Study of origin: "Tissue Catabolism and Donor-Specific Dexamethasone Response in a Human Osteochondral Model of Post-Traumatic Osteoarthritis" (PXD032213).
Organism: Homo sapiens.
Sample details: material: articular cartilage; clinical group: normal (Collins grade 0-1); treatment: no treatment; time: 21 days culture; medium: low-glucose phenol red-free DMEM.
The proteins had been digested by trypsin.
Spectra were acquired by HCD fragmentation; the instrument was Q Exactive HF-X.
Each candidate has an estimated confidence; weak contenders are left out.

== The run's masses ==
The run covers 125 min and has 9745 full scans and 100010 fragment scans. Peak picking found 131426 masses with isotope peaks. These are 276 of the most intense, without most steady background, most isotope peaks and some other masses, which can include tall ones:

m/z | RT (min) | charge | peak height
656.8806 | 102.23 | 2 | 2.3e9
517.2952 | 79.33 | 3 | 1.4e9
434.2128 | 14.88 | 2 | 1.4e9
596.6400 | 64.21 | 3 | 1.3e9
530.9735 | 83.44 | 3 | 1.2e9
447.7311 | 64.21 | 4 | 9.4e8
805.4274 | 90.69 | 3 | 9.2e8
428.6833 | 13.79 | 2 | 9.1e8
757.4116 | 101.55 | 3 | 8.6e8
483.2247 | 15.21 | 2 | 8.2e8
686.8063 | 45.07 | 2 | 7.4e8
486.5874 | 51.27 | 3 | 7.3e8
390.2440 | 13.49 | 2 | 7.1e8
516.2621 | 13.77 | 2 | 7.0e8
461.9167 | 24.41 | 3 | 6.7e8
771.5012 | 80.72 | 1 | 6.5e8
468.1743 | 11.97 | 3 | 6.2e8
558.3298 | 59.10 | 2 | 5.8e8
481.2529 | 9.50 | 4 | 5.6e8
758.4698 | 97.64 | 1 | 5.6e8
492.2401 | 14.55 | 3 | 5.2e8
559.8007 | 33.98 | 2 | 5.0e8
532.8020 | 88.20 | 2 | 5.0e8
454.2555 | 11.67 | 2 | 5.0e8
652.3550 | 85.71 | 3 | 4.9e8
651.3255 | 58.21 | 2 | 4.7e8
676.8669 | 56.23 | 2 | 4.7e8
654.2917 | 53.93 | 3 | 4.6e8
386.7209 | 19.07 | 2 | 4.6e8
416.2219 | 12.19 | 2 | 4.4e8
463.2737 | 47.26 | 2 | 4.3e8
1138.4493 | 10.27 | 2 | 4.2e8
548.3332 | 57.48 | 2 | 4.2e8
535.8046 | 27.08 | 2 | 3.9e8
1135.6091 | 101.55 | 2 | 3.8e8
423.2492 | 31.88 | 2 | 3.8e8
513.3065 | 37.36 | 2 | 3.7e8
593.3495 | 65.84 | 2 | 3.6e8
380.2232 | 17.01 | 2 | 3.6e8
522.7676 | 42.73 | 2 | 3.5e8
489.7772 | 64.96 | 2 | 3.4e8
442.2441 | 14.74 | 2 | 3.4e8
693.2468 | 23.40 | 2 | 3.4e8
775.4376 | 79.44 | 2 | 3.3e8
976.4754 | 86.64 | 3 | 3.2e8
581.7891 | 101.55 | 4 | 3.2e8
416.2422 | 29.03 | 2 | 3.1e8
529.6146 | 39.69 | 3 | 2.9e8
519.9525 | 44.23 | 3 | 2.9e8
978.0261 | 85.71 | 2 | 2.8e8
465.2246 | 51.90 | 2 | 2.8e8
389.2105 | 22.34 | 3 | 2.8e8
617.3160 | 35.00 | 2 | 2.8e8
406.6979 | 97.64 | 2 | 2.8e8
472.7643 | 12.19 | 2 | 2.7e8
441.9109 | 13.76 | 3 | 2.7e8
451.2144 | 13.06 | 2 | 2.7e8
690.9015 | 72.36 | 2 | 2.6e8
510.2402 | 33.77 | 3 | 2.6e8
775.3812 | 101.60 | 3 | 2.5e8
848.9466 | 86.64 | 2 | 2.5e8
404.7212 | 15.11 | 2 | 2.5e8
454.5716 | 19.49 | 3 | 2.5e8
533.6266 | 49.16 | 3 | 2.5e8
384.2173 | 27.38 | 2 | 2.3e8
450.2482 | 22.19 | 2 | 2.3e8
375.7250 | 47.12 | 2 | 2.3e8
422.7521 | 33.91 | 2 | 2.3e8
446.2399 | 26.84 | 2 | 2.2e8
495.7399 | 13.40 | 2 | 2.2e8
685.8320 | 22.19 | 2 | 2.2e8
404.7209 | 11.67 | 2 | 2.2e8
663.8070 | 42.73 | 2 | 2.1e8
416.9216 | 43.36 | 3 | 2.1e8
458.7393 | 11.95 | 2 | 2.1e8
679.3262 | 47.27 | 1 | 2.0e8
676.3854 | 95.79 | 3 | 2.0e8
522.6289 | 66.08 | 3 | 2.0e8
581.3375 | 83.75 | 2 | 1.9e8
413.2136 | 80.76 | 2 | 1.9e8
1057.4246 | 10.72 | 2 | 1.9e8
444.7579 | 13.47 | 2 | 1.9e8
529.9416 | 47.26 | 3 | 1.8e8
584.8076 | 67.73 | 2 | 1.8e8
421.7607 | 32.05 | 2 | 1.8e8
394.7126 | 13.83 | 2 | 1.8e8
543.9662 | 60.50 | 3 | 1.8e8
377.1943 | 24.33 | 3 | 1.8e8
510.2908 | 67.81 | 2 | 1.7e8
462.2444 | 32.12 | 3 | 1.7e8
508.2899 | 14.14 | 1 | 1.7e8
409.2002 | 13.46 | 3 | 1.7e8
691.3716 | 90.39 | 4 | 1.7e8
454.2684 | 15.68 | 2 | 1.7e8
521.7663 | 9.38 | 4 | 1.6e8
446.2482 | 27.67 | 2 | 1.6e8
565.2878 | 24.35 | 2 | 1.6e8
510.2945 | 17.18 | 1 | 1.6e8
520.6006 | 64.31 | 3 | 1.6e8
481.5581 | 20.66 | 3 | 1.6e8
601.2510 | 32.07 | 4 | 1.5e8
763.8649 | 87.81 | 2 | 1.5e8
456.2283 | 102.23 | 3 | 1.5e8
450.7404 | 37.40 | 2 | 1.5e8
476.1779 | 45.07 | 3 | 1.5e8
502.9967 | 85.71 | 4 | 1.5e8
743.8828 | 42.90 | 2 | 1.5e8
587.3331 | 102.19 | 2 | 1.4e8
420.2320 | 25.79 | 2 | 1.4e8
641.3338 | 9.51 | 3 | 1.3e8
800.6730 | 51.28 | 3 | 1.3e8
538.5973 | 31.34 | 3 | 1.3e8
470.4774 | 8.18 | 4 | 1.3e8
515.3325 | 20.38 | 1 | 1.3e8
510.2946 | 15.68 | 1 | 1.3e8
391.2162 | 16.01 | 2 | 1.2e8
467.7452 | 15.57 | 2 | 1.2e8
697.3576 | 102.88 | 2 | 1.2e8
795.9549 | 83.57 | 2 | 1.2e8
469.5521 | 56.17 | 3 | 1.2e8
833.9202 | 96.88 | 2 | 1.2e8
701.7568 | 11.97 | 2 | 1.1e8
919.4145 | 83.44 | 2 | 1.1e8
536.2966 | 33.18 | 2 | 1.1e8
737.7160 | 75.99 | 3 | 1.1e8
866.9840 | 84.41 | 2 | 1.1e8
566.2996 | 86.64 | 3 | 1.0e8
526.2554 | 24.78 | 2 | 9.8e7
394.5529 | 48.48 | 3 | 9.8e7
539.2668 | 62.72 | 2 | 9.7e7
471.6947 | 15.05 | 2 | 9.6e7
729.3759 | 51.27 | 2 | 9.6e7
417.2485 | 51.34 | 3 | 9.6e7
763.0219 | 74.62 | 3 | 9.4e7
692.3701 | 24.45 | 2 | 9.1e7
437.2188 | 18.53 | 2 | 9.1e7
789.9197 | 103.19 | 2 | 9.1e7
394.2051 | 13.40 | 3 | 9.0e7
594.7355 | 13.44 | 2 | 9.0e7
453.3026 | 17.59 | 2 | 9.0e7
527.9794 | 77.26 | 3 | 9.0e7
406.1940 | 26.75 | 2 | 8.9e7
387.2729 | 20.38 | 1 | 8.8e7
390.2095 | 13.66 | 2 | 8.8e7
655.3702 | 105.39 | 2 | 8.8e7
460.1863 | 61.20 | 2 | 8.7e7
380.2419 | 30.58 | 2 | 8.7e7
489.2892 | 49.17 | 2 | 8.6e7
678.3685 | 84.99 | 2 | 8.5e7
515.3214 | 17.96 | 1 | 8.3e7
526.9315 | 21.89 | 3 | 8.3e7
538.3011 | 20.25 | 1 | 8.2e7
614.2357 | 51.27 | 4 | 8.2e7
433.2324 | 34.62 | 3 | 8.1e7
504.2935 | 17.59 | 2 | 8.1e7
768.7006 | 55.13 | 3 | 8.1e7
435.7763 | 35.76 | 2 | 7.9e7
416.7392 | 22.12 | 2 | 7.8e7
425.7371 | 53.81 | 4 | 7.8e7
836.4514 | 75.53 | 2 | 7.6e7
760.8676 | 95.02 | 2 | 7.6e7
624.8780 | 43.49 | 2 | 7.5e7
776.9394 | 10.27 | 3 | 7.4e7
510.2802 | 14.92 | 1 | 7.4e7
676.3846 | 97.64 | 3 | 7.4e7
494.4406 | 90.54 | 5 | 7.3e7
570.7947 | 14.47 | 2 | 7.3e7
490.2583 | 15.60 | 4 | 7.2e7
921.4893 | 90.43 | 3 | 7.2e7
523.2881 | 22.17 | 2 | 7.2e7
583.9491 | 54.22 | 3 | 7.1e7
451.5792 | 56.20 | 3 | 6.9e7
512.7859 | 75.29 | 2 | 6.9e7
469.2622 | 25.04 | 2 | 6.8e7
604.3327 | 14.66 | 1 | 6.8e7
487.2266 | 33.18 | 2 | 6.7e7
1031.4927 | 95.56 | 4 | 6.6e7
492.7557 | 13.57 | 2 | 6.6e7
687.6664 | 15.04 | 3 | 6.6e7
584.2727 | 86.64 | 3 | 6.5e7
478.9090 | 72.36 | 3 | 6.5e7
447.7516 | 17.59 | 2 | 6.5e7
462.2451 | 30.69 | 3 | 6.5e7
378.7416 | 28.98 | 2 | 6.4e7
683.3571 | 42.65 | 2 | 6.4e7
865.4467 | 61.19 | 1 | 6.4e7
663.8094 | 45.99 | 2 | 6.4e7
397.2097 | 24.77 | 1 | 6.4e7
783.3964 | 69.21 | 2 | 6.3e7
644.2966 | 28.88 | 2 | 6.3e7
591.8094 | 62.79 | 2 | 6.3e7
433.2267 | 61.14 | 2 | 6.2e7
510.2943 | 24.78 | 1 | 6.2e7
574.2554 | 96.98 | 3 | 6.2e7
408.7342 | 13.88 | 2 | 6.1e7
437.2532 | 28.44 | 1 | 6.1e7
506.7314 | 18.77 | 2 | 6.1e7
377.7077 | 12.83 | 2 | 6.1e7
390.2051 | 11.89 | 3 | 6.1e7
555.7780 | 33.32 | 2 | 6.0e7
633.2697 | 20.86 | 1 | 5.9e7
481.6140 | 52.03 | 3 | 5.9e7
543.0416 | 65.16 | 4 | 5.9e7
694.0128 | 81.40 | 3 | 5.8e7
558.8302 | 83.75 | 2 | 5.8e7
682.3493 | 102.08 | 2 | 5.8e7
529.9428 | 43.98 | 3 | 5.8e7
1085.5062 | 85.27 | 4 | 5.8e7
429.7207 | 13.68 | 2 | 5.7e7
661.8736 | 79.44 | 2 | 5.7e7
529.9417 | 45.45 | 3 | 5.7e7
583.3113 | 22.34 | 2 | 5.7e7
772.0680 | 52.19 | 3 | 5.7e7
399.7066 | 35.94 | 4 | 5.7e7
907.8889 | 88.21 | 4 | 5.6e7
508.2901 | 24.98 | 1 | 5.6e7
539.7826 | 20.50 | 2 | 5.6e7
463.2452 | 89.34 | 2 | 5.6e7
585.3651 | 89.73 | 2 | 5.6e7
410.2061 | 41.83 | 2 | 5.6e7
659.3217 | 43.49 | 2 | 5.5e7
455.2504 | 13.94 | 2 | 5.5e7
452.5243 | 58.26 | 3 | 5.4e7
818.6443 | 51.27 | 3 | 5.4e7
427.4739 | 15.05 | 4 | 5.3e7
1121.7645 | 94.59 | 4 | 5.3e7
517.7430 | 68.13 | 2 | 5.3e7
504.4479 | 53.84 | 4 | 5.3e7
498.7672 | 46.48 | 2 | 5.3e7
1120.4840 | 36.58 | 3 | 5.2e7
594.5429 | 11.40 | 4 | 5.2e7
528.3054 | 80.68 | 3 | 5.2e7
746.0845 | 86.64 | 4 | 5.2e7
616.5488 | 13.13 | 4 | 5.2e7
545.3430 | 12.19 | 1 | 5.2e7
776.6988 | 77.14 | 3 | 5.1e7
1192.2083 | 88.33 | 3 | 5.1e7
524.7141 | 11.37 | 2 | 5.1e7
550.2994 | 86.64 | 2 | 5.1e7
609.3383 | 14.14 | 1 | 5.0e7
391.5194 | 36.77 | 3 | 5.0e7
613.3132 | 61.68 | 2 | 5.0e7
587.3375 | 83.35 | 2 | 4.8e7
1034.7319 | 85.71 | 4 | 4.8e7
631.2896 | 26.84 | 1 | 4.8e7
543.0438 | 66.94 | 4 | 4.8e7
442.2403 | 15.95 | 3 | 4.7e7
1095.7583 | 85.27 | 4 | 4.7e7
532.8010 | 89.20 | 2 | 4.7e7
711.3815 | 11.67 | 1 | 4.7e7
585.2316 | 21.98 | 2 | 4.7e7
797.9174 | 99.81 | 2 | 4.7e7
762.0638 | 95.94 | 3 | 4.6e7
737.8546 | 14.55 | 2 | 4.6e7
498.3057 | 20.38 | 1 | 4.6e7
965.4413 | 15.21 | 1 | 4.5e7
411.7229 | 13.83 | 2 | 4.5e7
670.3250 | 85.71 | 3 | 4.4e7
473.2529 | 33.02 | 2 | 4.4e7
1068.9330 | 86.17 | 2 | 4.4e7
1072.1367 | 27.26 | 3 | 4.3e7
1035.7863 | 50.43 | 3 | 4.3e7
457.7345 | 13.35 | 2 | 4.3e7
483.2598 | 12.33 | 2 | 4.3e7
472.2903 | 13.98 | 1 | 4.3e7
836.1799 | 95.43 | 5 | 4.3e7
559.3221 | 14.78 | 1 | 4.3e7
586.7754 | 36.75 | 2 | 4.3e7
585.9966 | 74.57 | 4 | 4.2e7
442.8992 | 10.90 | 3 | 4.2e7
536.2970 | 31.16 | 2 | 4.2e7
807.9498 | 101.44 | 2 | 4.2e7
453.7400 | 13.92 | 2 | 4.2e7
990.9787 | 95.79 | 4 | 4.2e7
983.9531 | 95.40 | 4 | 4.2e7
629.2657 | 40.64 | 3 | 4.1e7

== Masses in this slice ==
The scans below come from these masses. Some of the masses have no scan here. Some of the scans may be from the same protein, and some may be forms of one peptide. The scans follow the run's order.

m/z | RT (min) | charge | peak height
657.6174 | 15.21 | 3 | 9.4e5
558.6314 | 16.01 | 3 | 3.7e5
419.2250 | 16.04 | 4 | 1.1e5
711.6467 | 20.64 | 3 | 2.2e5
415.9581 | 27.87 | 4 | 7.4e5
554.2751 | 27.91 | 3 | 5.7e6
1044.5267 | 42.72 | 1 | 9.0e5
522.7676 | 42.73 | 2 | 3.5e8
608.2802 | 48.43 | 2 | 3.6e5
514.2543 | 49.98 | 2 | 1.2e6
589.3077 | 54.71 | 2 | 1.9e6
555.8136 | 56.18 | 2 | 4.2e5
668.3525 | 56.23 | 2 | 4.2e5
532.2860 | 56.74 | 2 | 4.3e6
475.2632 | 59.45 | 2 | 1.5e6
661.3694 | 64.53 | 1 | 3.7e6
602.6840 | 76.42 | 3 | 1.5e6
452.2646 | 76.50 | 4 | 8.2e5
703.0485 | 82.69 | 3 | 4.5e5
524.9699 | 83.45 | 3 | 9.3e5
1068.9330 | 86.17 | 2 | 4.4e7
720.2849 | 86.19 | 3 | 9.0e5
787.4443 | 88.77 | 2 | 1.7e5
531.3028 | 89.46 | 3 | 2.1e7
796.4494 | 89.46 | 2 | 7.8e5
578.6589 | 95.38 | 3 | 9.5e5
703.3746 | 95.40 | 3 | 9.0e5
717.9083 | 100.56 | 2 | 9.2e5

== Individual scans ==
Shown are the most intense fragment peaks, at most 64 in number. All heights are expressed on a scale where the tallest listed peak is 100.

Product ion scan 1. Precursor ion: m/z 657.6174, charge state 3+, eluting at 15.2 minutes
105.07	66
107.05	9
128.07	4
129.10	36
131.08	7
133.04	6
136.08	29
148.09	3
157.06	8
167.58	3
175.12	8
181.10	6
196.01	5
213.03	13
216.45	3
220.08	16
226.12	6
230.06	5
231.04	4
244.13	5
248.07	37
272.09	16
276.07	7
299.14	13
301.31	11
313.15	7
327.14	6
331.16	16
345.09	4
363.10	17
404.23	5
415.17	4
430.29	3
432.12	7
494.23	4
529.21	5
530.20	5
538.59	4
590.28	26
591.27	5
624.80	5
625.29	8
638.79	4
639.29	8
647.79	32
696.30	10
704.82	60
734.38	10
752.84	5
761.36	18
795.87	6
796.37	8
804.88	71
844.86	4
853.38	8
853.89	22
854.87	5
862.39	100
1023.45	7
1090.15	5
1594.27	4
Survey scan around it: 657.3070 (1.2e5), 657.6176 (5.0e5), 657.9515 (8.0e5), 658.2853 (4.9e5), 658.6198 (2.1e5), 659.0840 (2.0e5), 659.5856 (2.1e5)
Putative peptide: SC[Carbamidomethyl]DSLNN[Deamidated]RC[Carbamidomethyl]EGSSVQTR, 0.98
Source protein: Thrombospondin-1 (THBS1, P07996)
Annotated peaks: 133.04 (immonium C(cam)), 175.12 (y1), 220.08 (a2), 230.06 (b2-H2O), 248.07 (b2), 276.07 (internal-C[Carbamidomethyl]D), 331.16 (internal-GSSV), 345.09 (b3-H2O), 363.10 (b3), 404.23 (y3), 432.12 (b4-H2O), 590.28 (y10 2+), 638.79 (y11-H2O 2+), 647.79 (y11 2+), 696.30 (y12-NH3 2+), 704.82 (y12 2+), 734.38 (y7), 752.84 (y13-NH3 2+), 761.36 (y13 2+), 795.87 (y14-H2O 2+), 796.37 (y14-NH3 2+), 804.88 (y14 2+), 853.38 (y15-H2O 2+), 862.39 (y15 2+), 1023.45 (y9)

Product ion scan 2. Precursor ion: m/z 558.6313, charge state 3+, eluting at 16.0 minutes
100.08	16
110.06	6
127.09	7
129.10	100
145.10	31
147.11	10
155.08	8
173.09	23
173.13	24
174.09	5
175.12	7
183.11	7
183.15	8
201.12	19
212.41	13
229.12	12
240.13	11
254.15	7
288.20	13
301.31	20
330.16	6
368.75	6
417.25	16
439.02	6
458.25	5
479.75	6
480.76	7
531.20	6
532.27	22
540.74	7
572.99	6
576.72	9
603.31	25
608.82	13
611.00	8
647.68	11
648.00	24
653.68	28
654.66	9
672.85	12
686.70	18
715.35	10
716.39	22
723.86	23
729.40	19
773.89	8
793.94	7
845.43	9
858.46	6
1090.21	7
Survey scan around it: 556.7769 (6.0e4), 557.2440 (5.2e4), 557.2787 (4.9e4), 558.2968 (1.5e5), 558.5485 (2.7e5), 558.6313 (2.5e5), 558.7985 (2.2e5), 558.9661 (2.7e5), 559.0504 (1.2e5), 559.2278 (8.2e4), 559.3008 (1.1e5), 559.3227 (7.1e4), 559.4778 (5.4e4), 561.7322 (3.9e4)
Putative peptide: KVTEENKELAN[Deamidated]ELR, 0.99
Source protein: Thrombospondin-1 (THBS1, P07996)
Annotated peaks: 175.12 (y1), 288.20 (y2), 417.25 (y3), 458.25 (b4), 479.75 (b8 2+), 532.27 (y4), 603.31 (y5), 715.35 (y12-NH3 2+), 716.39 (y6), 723.86 (y12 2+), 845.43 (y7)

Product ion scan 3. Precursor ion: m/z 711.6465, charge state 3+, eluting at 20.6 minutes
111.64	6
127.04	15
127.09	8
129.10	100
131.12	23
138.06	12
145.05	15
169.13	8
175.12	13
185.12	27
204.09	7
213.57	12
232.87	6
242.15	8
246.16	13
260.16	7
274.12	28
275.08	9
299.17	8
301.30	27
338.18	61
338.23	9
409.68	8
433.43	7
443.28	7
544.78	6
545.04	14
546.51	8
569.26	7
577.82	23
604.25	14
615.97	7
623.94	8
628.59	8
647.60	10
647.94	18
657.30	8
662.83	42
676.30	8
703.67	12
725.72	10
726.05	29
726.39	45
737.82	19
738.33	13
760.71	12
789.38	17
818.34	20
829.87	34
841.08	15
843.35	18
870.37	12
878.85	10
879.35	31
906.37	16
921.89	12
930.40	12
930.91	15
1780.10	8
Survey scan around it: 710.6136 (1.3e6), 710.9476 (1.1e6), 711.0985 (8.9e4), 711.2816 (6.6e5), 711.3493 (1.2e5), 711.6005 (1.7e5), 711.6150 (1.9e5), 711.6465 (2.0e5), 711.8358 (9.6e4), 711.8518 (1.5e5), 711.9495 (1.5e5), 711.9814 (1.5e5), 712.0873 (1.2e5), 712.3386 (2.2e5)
Putative peptide: LC[Carbamidomethyl]NSPSPQMN[Deamidated]GKPC[Carbamidomethyl]EGEAR, 0.80; something unlisted, 0.20
Source protein: Thrombospondin-1 (THBS1, P07996), if the peptide is right
Annotated peaks: 175.12 (y1), 246.16 (y2), 274.12 (b2), 409.68 (y7 2+), 737.82 (y13 2+), 738.33 (b7-H2O), 818.34 (y7), 829.87 (y15 2+), 921.89 (y17-NH3 2+), 930.40 (y17 2+), 930.91 (y17 2+ M+1)

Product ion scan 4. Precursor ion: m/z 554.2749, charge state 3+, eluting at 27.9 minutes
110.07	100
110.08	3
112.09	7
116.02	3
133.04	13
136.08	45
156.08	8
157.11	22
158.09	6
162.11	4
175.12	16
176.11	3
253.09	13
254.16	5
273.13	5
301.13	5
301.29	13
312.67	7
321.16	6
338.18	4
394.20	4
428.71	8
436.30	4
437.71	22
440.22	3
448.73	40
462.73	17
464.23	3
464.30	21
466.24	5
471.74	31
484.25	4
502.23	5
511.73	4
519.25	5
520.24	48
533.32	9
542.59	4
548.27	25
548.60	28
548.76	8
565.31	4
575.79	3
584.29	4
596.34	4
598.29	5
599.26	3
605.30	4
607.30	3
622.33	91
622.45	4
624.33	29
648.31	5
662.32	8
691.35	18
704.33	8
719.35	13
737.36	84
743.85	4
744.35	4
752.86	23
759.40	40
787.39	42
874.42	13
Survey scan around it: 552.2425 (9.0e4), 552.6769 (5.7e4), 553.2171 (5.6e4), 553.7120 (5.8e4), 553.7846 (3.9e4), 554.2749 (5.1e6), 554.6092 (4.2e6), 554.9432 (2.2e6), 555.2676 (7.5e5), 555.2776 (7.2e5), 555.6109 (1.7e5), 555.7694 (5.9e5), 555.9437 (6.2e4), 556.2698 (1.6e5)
Putative peptide: RPPLC[Carbamidomethyl]YHN[Deamidated]GVQYR, 0.99
Source protein: Thrombospondin-1 (THBS1, P07996)
Annotated peaks: 110.07 (immonium H), 112.09 (immonium R-NH3), 133.04 (immonium C(cam)), 136.08 (immonium Y), 157.11 (y1-H2O), 158.09 (y1-NH3), 175.12 (y1), 176.11 (b3 2+), 253.09 (internal-HN[Deamidated]), 254.16 (b2), 273.13 (internal-YH-CO), 301.13 (internal-YH), 312.67 (b5 2+), 321.16 (y2-NH3), 338.18 (y2), 394.20 (b6 2+), 436.30 (a4), 437.71 (y7 2+), 462.73 (b7 2+), 464.30 (b4), 466.24 (y3), 511.73 (b8-NH3 2+), 519.25 (y8 2+), 520.24 (b8 2+), 548.27 (parent-H2O 3+), 548.60 (parent-NH3 3+), 548.76 (b9 2+), 565.31 (y4), 596.34 (a5), 598.29 (b10 2+), 599.26 (y9 2+), 605.30 (y5-NH3), 607.30 (b5-NH3), 622.33 (y5), 624.33 (b5), 662.32 (b11 2+), 704.33 (y11 2+), 737.36 (y6), 743.85 (b12 2+), 744.35 (y12-NH3 2+), 752.86 (y12 2+), 759.40 (a6), 787.39 (b6), 874.42 (y7)

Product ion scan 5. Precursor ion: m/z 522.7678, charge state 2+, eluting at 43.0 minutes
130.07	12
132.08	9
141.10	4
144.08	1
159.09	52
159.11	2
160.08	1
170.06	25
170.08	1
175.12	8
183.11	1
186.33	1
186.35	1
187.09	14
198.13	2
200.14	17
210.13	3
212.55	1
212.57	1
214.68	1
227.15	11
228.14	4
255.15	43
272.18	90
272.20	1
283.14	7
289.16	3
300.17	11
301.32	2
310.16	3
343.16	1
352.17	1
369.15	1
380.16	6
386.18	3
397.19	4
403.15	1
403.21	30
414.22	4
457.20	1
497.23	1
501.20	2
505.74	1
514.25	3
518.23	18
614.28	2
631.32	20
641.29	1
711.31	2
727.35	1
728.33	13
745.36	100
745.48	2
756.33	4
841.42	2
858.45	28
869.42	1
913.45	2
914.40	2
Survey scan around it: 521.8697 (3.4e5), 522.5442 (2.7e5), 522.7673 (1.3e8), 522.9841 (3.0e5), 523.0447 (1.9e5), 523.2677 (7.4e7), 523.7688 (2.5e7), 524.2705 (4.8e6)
Putative peptide: WINLDNNR, 0.99
Source protein: Prolargin (PRELP, P51888)
Annotated peaks: 159.09 (immonium W), 175.12 (y1), 228.14 (internal-IN), 272.18 (a2), 289.16 (y2), 300.17 (b2), 343.16 (internal-NLD), 386.18 (y3-NH3), 397.19 (b3-NH3), 403.21 (y3), 414.22 (b3), 501.20 (y4-NH3), 514.25 (parent-NH3 2+), 518.23 (y4), 614.28 (y5-NH3), 631.32 (y5), 727.35 (y6-H2O), 728.33 (y6-NH3), 745.36 (y6), 841.42 (y7-NH3), 858.45 (y7)

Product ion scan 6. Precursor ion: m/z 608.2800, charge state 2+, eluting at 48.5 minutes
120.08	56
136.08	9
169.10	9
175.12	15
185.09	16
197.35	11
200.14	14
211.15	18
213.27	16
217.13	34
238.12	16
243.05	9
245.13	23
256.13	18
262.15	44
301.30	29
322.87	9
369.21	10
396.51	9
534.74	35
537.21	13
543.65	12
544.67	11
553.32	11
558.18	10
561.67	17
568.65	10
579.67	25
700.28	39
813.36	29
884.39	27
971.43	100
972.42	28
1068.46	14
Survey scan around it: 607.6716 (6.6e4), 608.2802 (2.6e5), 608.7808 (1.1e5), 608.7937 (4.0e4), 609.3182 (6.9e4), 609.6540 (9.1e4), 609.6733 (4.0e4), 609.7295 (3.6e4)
Putative peptide: FPSALYC[Carbamidomethyl]DSR, 0.99
Source protein: Prolargin (PRELP, P51888)
Annotated peaks: 120.08 (immonium F), 136.08 (immonium Y), 175.12 (y1), 185.09 (internal-PS), 217.13 (a2), 238.12 (internal-PSA-H2O), 245.13 (b2), 256.13 (internal-PSA), 262.15 (y2), 369.21 (internal-PSAL), 534.74 (y9 2+), 537.21 (y4), 700.28 (y5), 813.36 (y6), 884.39 (y7), 971.43 (y8)

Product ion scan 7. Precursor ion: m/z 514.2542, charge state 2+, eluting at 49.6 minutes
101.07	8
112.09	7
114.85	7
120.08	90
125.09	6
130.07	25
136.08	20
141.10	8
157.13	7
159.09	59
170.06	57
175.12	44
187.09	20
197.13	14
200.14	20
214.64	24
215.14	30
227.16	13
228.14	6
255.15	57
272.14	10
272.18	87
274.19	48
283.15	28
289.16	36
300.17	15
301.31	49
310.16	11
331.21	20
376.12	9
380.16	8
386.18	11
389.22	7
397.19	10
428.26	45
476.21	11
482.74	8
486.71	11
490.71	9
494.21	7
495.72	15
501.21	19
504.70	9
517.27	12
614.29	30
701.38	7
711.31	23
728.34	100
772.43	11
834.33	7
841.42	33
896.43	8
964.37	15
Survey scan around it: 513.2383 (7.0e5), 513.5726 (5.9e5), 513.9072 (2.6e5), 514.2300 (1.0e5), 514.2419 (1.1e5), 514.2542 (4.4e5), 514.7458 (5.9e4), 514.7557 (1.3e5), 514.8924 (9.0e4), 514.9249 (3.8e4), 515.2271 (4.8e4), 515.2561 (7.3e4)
Putative peptide: WINLDN[Ammonia-loss]NR, 0.50; WINLDNN[Ammonia-loss]R, 0.25; something unlisted, 0.25
Localization is not certain.
Source protein: Prolargin (PRELP, P51888), if the peptide is right
Annotated peaks for the leading candidate: 112.09 (immonium R-NH3), 159.09 (immonium W), 175.12 (y1), 272.18 (a2), 289.16 (y2), 300.17 (b2), 386.18 (y3), 397.19 (b3-NH3), 501.21 (y4), 614.29 (y5), 711.31 (y6-NH3), 728.34 (y6), 841.42 (y7)

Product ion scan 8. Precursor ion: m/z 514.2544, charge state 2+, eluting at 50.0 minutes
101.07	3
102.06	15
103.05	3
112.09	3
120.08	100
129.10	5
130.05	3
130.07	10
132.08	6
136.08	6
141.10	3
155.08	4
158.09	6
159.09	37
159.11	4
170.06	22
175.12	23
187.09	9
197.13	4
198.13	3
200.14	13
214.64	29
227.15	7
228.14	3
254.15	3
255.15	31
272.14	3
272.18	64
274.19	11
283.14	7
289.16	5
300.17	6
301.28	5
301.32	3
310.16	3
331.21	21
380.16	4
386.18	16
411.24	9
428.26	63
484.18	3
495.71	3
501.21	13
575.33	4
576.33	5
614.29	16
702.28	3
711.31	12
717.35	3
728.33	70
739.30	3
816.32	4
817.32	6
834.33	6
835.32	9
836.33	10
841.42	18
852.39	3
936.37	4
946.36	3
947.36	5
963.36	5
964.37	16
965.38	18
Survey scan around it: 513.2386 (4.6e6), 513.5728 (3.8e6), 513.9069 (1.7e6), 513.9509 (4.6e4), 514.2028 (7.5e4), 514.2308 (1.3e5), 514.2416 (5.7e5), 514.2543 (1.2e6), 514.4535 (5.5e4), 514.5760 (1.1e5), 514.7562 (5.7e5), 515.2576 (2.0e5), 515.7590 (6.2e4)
Compared with scan 5, this peptide measures about 17.03 Da lighter. The peaks in common include scan 5's b2, y1 and y2. Moved by the same mass: scan 5's y3 to 386.18, y4 to 501.21, y5 to 614.29, y6 to 728.33, y7 to 841.42.
Putative peptide: WINLDN[Ammonia-loss]NR, 0.70; something unlisted, 0.30
Source protein: Prolargin (PRELP, P51888), if the peptide is right
Annotated peaks: 112.09 (immonium R-NH3), 158.09 (y1-NH3), 159.09 (immonium W), 175.12 (y1), 272.18 (a2), 289.16 (y2), 300.17 (b2), 386.18 (y3), 484.18 (y4-NH3), 501.21 (y4), 614.29 (y5), 711.31 (y6-NH3), 728.33 (y6), 841.42 (y7)

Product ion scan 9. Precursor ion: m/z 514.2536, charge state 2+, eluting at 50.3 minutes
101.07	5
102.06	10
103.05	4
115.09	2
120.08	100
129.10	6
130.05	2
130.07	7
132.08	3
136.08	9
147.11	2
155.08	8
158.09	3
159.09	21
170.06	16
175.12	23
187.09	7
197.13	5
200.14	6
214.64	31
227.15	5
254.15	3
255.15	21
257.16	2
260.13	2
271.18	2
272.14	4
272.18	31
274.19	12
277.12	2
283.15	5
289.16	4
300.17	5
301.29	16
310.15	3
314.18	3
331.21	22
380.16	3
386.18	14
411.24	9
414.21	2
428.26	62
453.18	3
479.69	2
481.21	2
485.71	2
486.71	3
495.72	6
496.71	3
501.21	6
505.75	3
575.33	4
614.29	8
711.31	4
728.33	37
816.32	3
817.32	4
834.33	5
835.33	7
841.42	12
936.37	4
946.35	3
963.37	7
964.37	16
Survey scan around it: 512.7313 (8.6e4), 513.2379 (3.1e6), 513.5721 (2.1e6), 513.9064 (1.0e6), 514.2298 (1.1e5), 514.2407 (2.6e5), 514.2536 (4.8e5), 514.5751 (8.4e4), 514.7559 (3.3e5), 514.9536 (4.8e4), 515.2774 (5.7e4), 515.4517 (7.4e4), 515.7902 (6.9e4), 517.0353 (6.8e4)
Compared with scan 5, this peptide measures about 17.03 Da lighter. Shared peaks include scan 5's b2, b3, y1 and y2. Shifted by that mass: that scan's y3 to 386.18, y4 to 501.21, y5 to 614.29, y6 to 728.33, y7 to 841.42.
Putative peptide: WINLDN[Ammonia-loss]NR, 0.65; WINLDNN[Ammonia-loss]R, 0.10; something unlisted, 0.25
Localization is not certain.
Source protein: Prolargin (PRELP, P51888), if the peptide is right
Annotated peaks for the leading candidate: 158.09 (y1-NH3), 159.09 (immonium W), 175.12 (y1), 272.14 (y2-NH3), 272.18 (a2), 289.16 (y2), 300.17 (b2), 386.18 (y3), 414.21 (b3), 501.21 (y4), 505.75 (parent-NH3 2+), 614.29 (y5), 711.31 (y6-NH3), 728.33 (y6), 841.42 (y7)

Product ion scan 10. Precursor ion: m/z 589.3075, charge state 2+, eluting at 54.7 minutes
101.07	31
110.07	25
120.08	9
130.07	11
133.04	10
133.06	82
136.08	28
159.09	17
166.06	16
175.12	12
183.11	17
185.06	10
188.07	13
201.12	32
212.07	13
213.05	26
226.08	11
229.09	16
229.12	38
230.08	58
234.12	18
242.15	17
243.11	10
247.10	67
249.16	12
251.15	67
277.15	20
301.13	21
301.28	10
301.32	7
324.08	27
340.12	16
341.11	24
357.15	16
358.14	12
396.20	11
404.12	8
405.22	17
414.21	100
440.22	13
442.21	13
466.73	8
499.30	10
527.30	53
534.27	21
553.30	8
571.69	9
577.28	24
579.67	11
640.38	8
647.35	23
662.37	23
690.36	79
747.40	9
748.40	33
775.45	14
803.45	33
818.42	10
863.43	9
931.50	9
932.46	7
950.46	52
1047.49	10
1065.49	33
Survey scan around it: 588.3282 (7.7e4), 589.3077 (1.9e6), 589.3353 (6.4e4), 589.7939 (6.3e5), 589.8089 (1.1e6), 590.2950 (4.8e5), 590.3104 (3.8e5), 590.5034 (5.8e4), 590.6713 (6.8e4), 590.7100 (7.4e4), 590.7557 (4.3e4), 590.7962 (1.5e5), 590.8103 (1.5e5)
Putative peptide: IHYLYLQNN, 0.99
Source protein: Prolargin (PRELP, P51888)
Annotated peaks: 101.07 (immonium Q), 110.07 (immonium H), 133.06 (y1), 136.08 (immonium Y), 229.09 (y2-H2O), 230.08 (y2-NH3), 242.15 (internal-LQ), 243.11 (internal-QN), 247.10 (y2), 249.16 (internal-YL-CO), 251.15 (b2), 277.15 (internal-YL), 301.13 (internal-HY), 357.15 (y3-H2O), 358.14 (y3-NH3), 396.20 (b3-H2O), 414.21 (b3), 440.22 (internal-YLY), 499.30 (a4), 527.30 (b4), 553.30 (internal-YLYL), 577.28 (internal-HYLY), 662.37 (a5), 690.36 (b5), 775.45 (a6), 803.45 (b6), 931.50 (b7), 1047.49 (y8-NH3)

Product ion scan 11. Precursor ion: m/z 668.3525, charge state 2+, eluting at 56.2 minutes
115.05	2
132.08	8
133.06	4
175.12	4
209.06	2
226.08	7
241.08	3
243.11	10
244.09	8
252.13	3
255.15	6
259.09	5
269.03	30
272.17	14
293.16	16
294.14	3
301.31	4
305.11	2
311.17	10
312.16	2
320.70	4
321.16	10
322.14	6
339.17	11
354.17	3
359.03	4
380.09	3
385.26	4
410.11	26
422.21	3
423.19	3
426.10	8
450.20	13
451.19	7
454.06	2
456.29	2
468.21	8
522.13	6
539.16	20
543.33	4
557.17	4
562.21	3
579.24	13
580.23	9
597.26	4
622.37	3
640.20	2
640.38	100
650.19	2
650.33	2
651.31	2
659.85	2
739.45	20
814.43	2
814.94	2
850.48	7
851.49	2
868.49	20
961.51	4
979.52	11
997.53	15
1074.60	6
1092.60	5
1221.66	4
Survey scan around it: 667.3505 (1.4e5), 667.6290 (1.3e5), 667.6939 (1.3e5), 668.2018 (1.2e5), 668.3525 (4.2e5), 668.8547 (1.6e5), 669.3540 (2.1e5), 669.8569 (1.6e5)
Putative peptide: N[Ammonia-loss]QLEEVPSALPR, 0.35; NQ[Ammonia-loss]LEEVPSALPR, 0.35; something unlisted, 0.30
Localization is not certain.
Source protein: Prolargin (PRELP, P51888), if the peptide is right
Annotated peaks for the leading candidate: 175.12 (y1), 209.06 (b2-NH3), 226.08 (b2), 241.08 (internal-EE-H2O), 255.15 (y2-NH3), 259.09 (internal-EE), 272.17 (y2), 311.17 (a3), 320.70 (y6 2+), 321.16 (b3-H2O), 322.14 (b3-NH3), 339.17 (b3), 385.26 (y3), 450.20 (b4-H2O), 451.19 (b4-NH3), 456.29 (y4), 468.21 (b4), 543.33 (y5), 579.24 (b5-H2O), 580.23 (b5-NH3), 597.26 (b5), 622.37 (y6-H2O), 640.38 (y6), 739.45 (y7), 850.48 (y8-H2O), 868.49 (y8), 979.52 (y9-H2O), 997.53 (y9), 1092.60 (y10-H2O), 1221.66 (y11-NH3)

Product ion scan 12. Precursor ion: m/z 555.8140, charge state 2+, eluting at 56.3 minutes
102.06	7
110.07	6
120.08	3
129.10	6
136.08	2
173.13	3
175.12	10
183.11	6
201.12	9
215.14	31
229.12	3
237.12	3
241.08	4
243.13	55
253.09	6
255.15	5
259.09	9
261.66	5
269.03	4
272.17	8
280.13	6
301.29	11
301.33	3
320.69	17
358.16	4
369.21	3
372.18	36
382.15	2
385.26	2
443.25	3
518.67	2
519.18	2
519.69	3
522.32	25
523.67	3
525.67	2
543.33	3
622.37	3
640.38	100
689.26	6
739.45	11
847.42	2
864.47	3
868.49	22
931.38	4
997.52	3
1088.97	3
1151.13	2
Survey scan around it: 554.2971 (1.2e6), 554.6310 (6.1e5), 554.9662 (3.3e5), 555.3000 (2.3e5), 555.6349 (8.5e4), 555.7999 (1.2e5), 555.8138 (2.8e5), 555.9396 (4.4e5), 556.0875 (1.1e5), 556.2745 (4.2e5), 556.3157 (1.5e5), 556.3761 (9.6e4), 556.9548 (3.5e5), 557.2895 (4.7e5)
Putative peptide: LEEVPSALPR, 0.99
Source protein: Prolargin (PRELP, P51888)
Annotated peaks: 102.06 (immonium E), 175.12 (y1), 201.12 (internal-EV-CO), 215.14 (a2), 229.12 (internal-EV), 241.08 (internal-EE-H2O), 243.13 (b2), 255.15 (y2-NH3), 259.09 (internal-EE), 272.17 (y2), 320.69 (y6 2+), 358.16 (internal-EEV), 369.21 (internal-PSAL), 372.18 (b3), 385.26 (y3), 543.33 (y5), 622.37 (y6-H2O), 640.38 (y6), 739.45 (y7), 868.49 (y8)

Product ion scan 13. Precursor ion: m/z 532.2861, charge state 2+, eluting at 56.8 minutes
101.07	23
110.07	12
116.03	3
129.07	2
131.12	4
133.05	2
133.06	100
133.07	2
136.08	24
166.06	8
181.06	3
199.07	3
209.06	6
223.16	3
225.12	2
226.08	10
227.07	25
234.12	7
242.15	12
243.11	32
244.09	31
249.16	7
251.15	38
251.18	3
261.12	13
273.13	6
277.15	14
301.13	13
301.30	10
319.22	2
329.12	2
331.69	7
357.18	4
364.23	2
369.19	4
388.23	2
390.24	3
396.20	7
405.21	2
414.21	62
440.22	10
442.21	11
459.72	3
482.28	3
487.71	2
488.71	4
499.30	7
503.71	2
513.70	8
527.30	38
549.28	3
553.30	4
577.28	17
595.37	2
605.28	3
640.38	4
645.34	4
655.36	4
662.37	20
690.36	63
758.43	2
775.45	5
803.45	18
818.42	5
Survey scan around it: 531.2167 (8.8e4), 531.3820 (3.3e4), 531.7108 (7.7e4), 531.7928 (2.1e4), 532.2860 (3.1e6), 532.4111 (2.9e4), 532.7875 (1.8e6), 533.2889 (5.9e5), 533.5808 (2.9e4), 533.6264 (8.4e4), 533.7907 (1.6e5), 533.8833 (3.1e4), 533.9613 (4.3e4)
Relative to scan 10, the neutral mass is about 114.04 Da lighter. The peaks in common include that scan's b2, b3, b4, b5, b6 and y1.
Putative peptide: IHYLYLQN, 0.99
Source protein: Prolargin (PRELP, P51888)
Annotated peaks: 101.07 (immonium Q), 110.07 (immonium H), 116.03 (y1-NH3), 133.06 (y1), 136.08 (immonium Y), 223.16 (a2), 242.15 (internal-LQ), 243.11 (y2-H2O), 244.09 (y2-NH3), 249.16 (internal-YL-CO), 251.15 (b2), 261.12 (y2), 273.13 (internal-HY-CO), 277.15 (internal-YL), 301.13 (internal-HY), 357.18 (y3-NH3), 390.24 (internal-LYL), 396.20 (b3-H2O), 405.21 (internal-YLQ), 414.21 (b3), 440.22 (internal-YLY), 499.30 (a4), 527.30 (b4), 553.30 (internal-YLYL), 577.28 (internal-HYLY), 662.37 (a5), 690.36 (b5), 775.45 (a6), 803.45 (b6)

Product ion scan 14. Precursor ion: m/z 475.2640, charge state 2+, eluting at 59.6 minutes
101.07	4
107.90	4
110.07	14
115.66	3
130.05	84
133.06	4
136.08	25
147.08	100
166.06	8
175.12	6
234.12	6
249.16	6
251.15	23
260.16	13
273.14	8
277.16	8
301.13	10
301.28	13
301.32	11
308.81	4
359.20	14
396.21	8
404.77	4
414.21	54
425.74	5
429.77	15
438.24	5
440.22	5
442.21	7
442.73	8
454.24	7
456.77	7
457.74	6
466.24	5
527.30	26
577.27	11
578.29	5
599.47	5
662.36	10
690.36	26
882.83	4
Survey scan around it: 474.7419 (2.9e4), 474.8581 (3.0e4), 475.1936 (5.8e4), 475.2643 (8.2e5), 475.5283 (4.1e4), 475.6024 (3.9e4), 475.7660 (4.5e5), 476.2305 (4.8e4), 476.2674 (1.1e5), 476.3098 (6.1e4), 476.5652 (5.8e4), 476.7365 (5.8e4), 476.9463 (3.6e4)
Compared with scan 13, the neutral mass is about 114.04 Da lighter. The peaks in common include that scan's b2, b3, b4 and b5. Shifted by that mass: that scan's y2 to 147.08 (y1 here).
Putative peptide: IHYLYLQ, 0.98
Source protein: Prolargin (PRELP, P51888)
Annotated peaks: 101.07 (immonium Q), 110.07 (immonium H), 130.05 (y1-NH3), 136.08 (immonium Y), 147.08 (y1), 249.16 (internal-YL-CO), 251.15 (b2), 260.16 (y2), 273.14 (internal-HY-CO), 277.16 (internal-YL), 301.13 (internal-HY), 396.21 (b3-H2O), 414.21 (b3), 440.22 (internal-YLY), 527.30 (b4), 577.27 (internal-HYLY), 662.36 (a5), 690.36 (b5)

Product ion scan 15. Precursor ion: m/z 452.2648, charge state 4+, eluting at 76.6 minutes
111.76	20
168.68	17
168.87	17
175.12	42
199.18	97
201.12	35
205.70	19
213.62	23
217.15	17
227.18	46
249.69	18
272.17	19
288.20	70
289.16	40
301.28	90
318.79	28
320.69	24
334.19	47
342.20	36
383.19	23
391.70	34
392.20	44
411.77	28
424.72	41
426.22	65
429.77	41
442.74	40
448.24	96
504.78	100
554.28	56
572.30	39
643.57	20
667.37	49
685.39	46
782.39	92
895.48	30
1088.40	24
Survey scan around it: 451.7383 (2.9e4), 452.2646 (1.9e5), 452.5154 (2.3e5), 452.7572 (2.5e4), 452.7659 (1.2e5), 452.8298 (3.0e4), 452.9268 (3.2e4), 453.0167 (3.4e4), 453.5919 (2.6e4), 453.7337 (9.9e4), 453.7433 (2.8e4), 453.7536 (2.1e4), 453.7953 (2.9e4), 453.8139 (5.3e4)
Putative peptide: SKLENLLLLDLQHNR, 0.99
Source protein: Prolargin (PRELP, P51888)
Annotated peaks: 175.12 (y1), 199.18 (internal-LL-CO), 213.62 (y3 2+), 227.18 (internal-LL), 289.16 (y2), 334.19 (y5 2+), 342.20 (internal-LLD), 383.19 (y6-NH3 2+), 391.70 (y6 2+), 426.22 (y3), 448.24 (y7 2+), 504.78 (y8 2+), 554.28 (y4), 572.30 (b5), 667.37 (y5), 685.39 (b6), 782.39 (y6), 895.48 (y7)

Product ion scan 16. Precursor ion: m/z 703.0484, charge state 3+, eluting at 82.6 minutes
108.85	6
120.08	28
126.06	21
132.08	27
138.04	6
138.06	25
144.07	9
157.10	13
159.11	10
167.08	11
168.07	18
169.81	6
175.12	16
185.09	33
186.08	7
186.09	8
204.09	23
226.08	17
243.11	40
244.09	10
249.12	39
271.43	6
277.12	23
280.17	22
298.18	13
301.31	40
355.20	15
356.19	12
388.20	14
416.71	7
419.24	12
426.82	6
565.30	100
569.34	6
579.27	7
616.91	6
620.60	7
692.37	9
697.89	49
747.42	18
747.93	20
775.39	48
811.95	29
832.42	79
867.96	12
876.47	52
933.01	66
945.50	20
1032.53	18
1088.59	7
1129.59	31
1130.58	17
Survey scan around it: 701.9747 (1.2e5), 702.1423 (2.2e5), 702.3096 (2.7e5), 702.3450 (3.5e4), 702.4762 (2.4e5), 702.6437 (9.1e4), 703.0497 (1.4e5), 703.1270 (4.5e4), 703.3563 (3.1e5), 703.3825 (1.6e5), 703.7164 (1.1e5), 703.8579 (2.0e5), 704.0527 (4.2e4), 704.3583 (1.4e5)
Putative peptide: NQLEEVPSALPRN[Deamidated]LEQLR, 0.65; NQLEEVPSALPRNLEQ[Deamidated]LR, 0.15; something unlisted, 0.20
Localization is not certain.
Source protein: Prolargin (PRELP, P51888), if the peptide is right
Annotated peaks for the leading candidate: 175.12 (y1), 226.08 (b2-NH3), 243.11 (b2), 355.20 (internal-VPSA), 356.19 (b3), 697.89 (y12 2+), 747.42 (y13 2+), 747.93 (y13 2+ M+1), 811.95 (y14 2+), 867.96 (y15-NH3 2+), 876.47 (y15 2+), 933.01 (y16 2+)

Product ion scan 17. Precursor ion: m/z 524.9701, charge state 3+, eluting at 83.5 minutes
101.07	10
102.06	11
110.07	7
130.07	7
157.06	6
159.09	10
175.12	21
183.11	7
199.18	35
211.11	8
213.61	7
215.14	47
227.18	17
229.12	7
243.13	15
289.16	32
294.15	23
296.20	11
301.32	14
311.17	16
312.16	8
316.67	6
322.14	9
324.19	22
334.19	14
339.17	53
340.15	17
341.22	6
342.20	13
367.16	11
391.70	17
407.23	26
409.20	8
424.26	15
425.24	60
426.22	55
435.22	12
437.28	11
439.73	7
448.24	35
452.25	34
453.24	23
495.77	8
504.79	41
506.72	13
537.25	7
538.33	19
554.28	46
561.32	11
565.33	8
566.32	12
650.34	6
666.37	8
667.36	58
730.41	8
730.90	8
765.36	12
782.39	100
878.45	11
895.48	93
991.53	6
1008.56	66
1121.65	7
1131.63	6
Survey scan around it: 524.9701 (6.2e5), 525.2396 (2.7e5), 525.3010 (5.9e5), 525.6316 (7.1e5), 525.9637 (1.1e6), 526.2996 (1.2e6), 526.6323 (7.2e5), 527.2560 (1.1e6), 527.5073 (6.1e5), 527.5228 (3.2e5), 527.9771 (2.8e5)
Putative peptide: LE[Dehydrated]NLLLLDLQHNR, 0.45; something unlisted, 0.55
Source protein: Prolargin (PRELP, P51888), if the peptide is right
Annotated peaks: 101.07 (immonium Q), 110.07 (immonium H), 175.12 (y1), 199.18 (internal-LL-CO), 213.61 (y3 2+), 227.18 (internal-LL), 229.12 (internal-LD), 289.16 (y2), 311.17 (a3), 322.14 (b3-NH3), 334.19 (y5 2+), 339.17 (b3), 341.22 (internal-NLL), 342.20 (internal-LLD), 391.70 (y6 2+), 409.20 (y3-NH3), 424.26 (a4), 426.22 (y3), 435.22 (b4-NH3), 439.73 (y7-NH3 2+), 448.24 (y7 2+), 452.25 (b4), 504.79 (y8 2+), 537.25 (y4-NH3), 554.28 (y4), 561.32 (y9 2+), 565.33 (b5), 650.34 (y5-NH3), 667.36 (y5), 730.41 (y12 2+), 730.90 (y12 2+ M+1), 765.36 (y6-NH3), 782.39 (y6), 878.45 (y7-NH3), 895.48 (y7), 991.53 (y8-NH3), 1008.56 (y8), 1121.65 (y9)

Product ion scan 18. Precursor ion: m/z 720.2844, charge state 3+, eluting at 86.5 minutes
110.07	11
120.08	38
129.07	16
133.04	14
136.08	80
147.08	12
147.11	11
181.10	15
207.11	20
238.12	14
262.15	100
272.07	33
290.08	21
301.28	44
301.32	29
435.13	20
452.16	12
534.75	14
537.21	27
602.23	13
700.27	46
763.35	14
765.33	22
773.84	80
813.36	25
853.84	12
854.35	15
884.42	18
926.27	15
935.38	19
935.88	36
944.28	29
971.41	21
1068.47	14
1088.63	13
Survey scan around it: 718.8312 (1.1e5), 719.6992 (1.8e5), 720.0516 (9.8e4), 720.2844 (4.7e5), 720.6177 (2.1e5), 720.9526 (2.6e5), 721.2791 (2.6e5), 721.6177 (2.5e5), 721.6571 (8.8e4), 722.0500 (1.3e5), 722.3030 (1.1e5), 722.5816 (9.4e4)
Compared with scan 6, the neutral mass is about 943.29 Da heavier. The peaks in common include scan 6's y2, y4, y5, y6, y8 and y9 2+.
Putative peptide: EC[Carbamidomethyl]YC[Carbamidomethyl]PPDFPSALYC[Carbamidomethyl]DSR with a sodium ion in place of a proton (+21.982 Da); the site is not settled, 0.90
Source protein: Prolargin (PRELP, P51888)
Annotated peaks: 120.08 (immonium F), 133.04 (immonium C(cam)), 136.08 (immonium Y), 262.15 (y2), 272.07 (b2-H2O), 290.08 (b2), 435.13 (b3-H2O), 534.75 (y9 2+), 537.21 (y4), 700.27 (y5), 765.33 (y13-NH3 2+), 773.84 (y13 2+), 813.36 (y6), 853.84 (y14 2+), 854.35 (y14 2+ M+1), 926.27 (b7-H2O), 935.38 (y15 2+), 935.88 (y15 2+ M+1), 944.28 (b7), 971.41 (y8), 1068.47 (y9)

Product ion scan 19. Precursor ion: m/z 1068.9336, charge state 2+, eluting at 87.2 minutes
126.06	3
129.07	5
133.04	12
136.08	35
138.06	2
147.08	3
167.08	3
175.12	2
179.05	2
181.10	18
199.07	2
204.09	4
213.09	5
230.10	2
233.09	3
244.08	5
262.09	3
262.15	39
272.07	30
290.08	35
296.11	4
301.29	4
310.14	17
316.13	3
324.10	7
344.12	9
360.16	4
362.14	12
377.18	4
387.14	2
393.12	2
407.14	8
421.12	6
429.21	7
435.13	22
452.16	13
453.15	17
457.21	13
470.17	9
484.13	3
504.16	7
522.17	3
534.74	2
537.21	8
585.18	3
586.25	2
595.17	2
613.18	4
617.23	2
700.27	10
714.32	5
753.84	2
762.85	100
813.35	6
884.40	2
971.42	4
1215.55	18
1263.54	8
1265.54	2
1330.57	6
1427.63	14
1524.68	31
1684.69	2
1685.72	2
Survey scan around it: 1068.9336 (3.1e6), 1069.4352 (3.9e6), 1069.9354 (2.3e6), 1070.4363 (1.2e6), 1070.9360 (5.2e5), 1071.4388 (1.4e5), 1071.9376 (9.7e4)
Against scan 18, the neutral mass is about 21.98 Da lighter. Shared peaks include that scan's b2, y2, y4, y5, y6, y8 and y9 2+. Shifted by that mass, divided by the ion's charge: that scan's y13 2+ to 762.85.
Putative peptide: EC[Carbamidomethyl]YC[Carbamidomethyl]PPDFPSALYC[Carbamidomethyl]DSR, 0.99
Source protein: Prolargin (PRELP, P51888)
Annotated peaks: 133.04 (immonium C(cam)), 136.08 (immonium Y), 175.12 (y1), 213.09 (internal-PD), 262.09 (a2), 262.15 (y2), 272.07 (b2-H2O), 290.08 (b2), 296.11 (internal-C[Carbamidomethyl]Y-CO), 310.14 (internal-PPD), 324.10 (internal-C[Carbamidomethyl]Y), 360.16 (y3-NH3), 377.18 (y3), 435.13 (b3-H2O), 453.15 (b3), 457.21 (internal-PPDF), 470.17 (internal-C[Carbamidomethyl]PPD), 484.13 (internal-C[Carbamidomethyl]YC[Carbamidomethyl]), 534.74 (y9 2+), 537.21 (y4), 585.18 (a4), 595.17 (b4-H2O), 613.18 (b4), 700.27 (y5), 714.32 (y12 2+), 753.84 (y13-H2O 2+), 762.85 (y13 2+), 813.35 (y6), 884.40 (y7), 971.42 (y8), 1215.55 (y10), 1330.57 (y11), 1427.63 (y12), 1524.68 (y13)

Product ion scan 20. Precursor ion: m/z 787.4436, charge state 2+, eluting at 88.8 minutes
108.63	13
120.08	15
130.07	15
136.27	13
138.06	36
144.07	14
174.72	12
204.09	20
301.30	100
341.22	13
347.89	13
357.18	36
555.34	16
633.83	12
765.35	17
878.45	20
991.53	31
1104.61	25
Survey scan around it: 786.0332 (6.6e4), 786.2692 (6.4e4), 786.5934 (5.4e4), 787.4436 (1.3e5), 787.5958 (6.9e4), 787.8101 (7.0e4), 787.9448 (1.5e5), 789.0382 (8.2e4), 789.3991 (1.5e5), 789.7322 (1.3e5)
Putative peptide: LENLLLLDLQHN[Ammonia-loss]R, 0.25; LENLLLLDLQ[Ammonia-loss]HNR, 0.15; something unlisted, 0.60
Localization is not certain.
Source protein: Prolargin (PRELP, P51888), if the peptide is right
Annotated peaks for the leading candidate: 341.22 (internal-NLL), 357.18 (b3), 765.35 (y6), 878.45 (y7), 991.53 (y8), 1104.61 (y9)

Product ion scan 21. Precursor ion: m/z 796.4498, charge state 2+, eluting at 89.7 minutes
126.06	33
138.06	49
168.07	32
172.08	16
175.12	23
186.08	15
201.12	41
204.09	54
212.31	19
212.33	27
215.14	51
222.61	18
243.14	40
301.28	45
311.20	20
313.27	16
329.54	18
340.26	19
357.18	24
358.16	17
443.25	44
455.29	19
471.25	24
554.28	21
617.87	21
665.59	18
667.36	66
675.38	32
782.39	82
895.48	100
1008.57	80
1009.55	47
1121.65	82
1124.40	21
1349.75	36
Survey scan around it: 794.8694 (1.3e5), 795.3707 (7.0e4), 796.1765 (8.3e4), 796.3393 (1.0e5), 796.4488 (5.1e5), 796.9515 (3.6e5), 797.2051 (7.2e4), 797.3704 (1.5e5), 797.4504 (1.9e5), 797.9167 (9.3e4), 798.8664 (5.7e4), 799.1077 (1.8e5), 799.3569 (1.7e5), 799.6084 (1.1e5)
Against scan 15, the neutral mass is about 214.15 Da lighter. The peaks in common include that scan's y1, y4, y5, y6 and y7. Shifted by that mass: that scan's b5 to 358.16 (b3 here), b6 to 471.25 (b4 here).
Putative peptide: LEN[Deamidated]LLLLDLQHNR, 0.99
Source protein: Prolargin (PRELP, P51888)
Annotated peaks: 175.12 (y1), 215.14 (a2), 243.14 (b2), 340.26 (internal-LLL), 357.18 (internal-DLQ), 358.16 (b3), 443.25 (a4), 455.29 (internal-N[Deamidated]LLL), 471.25 (b4), 554.28 (y4), 617.87 (y10 2+), 667.36 (y5), 675.38 (y11 2+), 782.39 (y6), 895.48 (y7), 1008.57 (y8), 1121.65 (y9), 1349.75 (y11)

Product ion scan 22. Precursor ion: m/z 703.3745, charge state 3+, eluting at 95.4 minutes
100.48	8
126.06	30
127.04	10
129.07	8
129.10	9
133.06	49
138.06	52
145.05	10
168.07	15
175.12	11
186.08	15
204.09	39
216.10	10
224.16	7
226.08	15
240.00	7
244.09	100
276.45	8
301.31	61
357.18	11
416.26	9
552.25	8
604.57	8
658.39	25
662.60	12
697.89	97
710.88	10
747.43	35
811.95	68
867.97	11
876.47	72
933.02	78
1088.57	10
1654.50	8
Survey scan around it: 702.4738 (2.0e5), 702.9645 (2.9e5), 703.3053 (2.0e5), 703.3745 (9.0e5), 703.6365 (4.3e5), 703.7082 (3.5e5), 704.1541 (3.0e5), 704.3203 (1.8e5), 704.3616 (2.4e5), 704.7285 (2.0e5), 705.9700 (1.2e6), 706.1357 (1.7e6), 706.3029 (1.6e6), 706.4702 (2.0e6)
Putative peptide: N[Deamidated]QLEEVPSALPRN[Deamidated]LEQLR, 0.65; NQ[Deamidated]LEEVPSALPRN[Deamidated]LEQLR, 0.20
Localization is not certain.
Source protein: Prolargin (PRELP, P51888)
Annotated peaks for the leading candidate: 175.12 (y1), 216.10 (a2), 226.08 (b2-H2O), 244.09 (b2), 357.18 (b3), 416.26 (y3), 658.39 (y5), 697.89 (y12 2+), 747.43 (y13 2+), 811.95 (y14 2+), 876.47 (y15 2+), 933.02 (y16 2+)

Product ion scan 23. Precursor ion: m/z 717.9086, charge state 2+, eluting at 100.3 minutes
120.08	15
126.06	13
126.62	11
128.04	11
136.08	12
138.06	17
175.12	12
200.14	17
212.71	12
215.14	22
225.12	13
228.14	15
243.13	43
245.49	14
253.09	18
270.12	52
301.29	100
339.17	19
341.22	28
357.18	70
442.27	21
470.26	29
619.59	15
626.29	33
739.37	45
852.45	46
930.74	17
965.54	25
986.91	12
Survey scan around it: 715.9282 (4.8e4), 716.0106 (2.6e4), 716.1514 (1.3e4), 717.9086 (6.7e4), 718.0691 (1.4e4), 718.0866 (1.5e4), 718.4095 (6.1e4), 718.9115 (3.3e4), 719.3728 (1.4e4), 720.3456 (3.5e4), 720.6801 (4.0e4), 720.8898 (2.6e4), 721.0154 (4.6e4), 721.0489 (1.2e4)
Putative peptide: LENLLLLDLQHN, 0.99
Source protein: Prolargin (PRELP, P51888)
Annotated peaks: 200.14 (internal-NL-CO), 215.14 (a2), 225.12 (b2-H2O), 228.14 (internal-NL), 243.13 (b2), 253.09 (y2-NH3), 270.12 (y2), 339.17 (b3-H2O), 341.22 (internal-NLL), 357.18 (b3), 442.27 (a4), 470.26 (b4), 626.29 (y5), 739.37 (y6), 852.45 (y7), 965.54 (y8)

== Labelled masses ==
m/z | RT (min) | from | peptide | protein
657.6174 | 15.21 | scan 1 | SC[Carbamidomethyl]DSLNN[Deamidated]RC[Carbamidomethyl]EGSSVQTR | THBS1
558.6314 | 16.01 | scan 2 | KVTEENKELAN[Deamidated]ELR | THBS1
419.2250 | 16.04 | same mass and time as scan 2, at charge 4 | KVTEENKELAN[Deamidated]ELR | THBS1
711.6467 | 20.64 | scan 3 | LC[Carbamidomethyl]NSPSPQMN[Deamidated]GKPC[Carbamidomethyl]EGEAR (uncertain) | THBS1, if the peptide is right
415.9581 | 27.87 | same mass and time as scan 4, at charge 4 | RPPLC[Carbamidomethyl]YHN[Deamidated]GVQYR | THBS1
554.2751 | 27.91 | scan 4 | RPPLC[Carbamidomethyl]YHN[Deamidated]GVQYR | THBS1
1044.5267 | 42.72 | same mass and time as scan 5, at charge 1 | WINLDNNR | PRELP
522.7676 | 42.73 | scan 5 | WINLDNNR | PRELP
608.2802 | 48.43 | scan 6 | FPSALYC[Carbamidomethyl]DSR | PRELP
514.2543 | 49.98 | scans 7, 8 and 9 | WINLDN[Ammonia-loss]NR (uncertain) | PRELP, if the peptide is right
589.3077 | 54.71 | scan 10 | IHYLYLQNN | PRELP
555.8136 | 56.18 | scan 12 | LEEVPSALPR | PRELP
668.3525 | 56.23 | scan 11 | N[Ammonia-loss]QLEEVPSALPR (only a guess) | PRELP, if the peptide is right
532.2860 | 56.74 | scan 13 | IHYLYLQN | PRELP
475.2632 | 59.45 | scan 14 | IHYLYLQ | PRELP
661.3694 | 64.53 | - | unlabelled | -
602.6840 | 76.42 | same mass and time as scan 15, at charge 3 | SKLENLLLLDLQHNR | PRELP
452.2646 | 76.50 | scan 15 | SKLENLLLLDLQHNR | PRELP
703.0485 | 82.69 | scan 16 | NQLEEVPSALPRN[Deamidated]LEQLR (uncertain) | PRELP, if the peptide is right
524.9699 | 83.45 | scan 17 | LE[Dehydrated]NLLLLDLQHNR (only a guess) | PRELP, if the peptide is right
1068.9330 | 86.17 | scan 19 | EC[Carbamidomethyl]YC[Carbamidomethyl]PPDFPSALYC[Carbamidomethyl]DSR | PRELP
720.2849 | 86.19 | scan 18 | EC[Carbamidomethyl]YC[Carbamidomethyl]PPDFPSALYC[Carbamidomethyl]DSR, carrying a sodium ion in place of a proton (+21.982 Da) at an undetermined site | PRELP
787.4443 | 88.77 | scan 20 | LENLLLLDLQHN[Ammonia-loss]R (only a guess) | PRELP, if the peptide is right
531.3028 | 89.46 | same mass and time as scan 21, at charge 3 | LEN[Deamidated]LLLLDLQHNR | PRELP
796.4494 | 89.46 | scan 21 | LEN[Deamidated]LLLLDLQHNR | PRELP
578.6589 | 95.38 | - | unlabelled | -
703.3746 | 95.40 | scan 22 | N[Deamidated]QLEEVPSALPRN[Deamidated]LEQLR (site uncertain) | PRELP
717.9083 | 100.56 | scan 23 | LENLLLLDLQHN | PRELP

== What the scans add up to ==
- Scans 1, 2 and 4: 3 peptides of Thrombospondin-1 (THBS1, P07996). These scans cover residues 300-326 and 405-421 of its 1170 residues. Scan 3 may belong here too.
- Scans 5, 6, 10, 12, 13, 14, 15, 18, 19, 21, 22 and 23: 11 peptides of Prolargin (PRELP, P51888). These scans cover residues 76-92, 104-112, 130-137, 160-177 and 192-206 of its 382 residues. Scans 7, 8, 9, 11, 16, 17 and 20 may belong here too.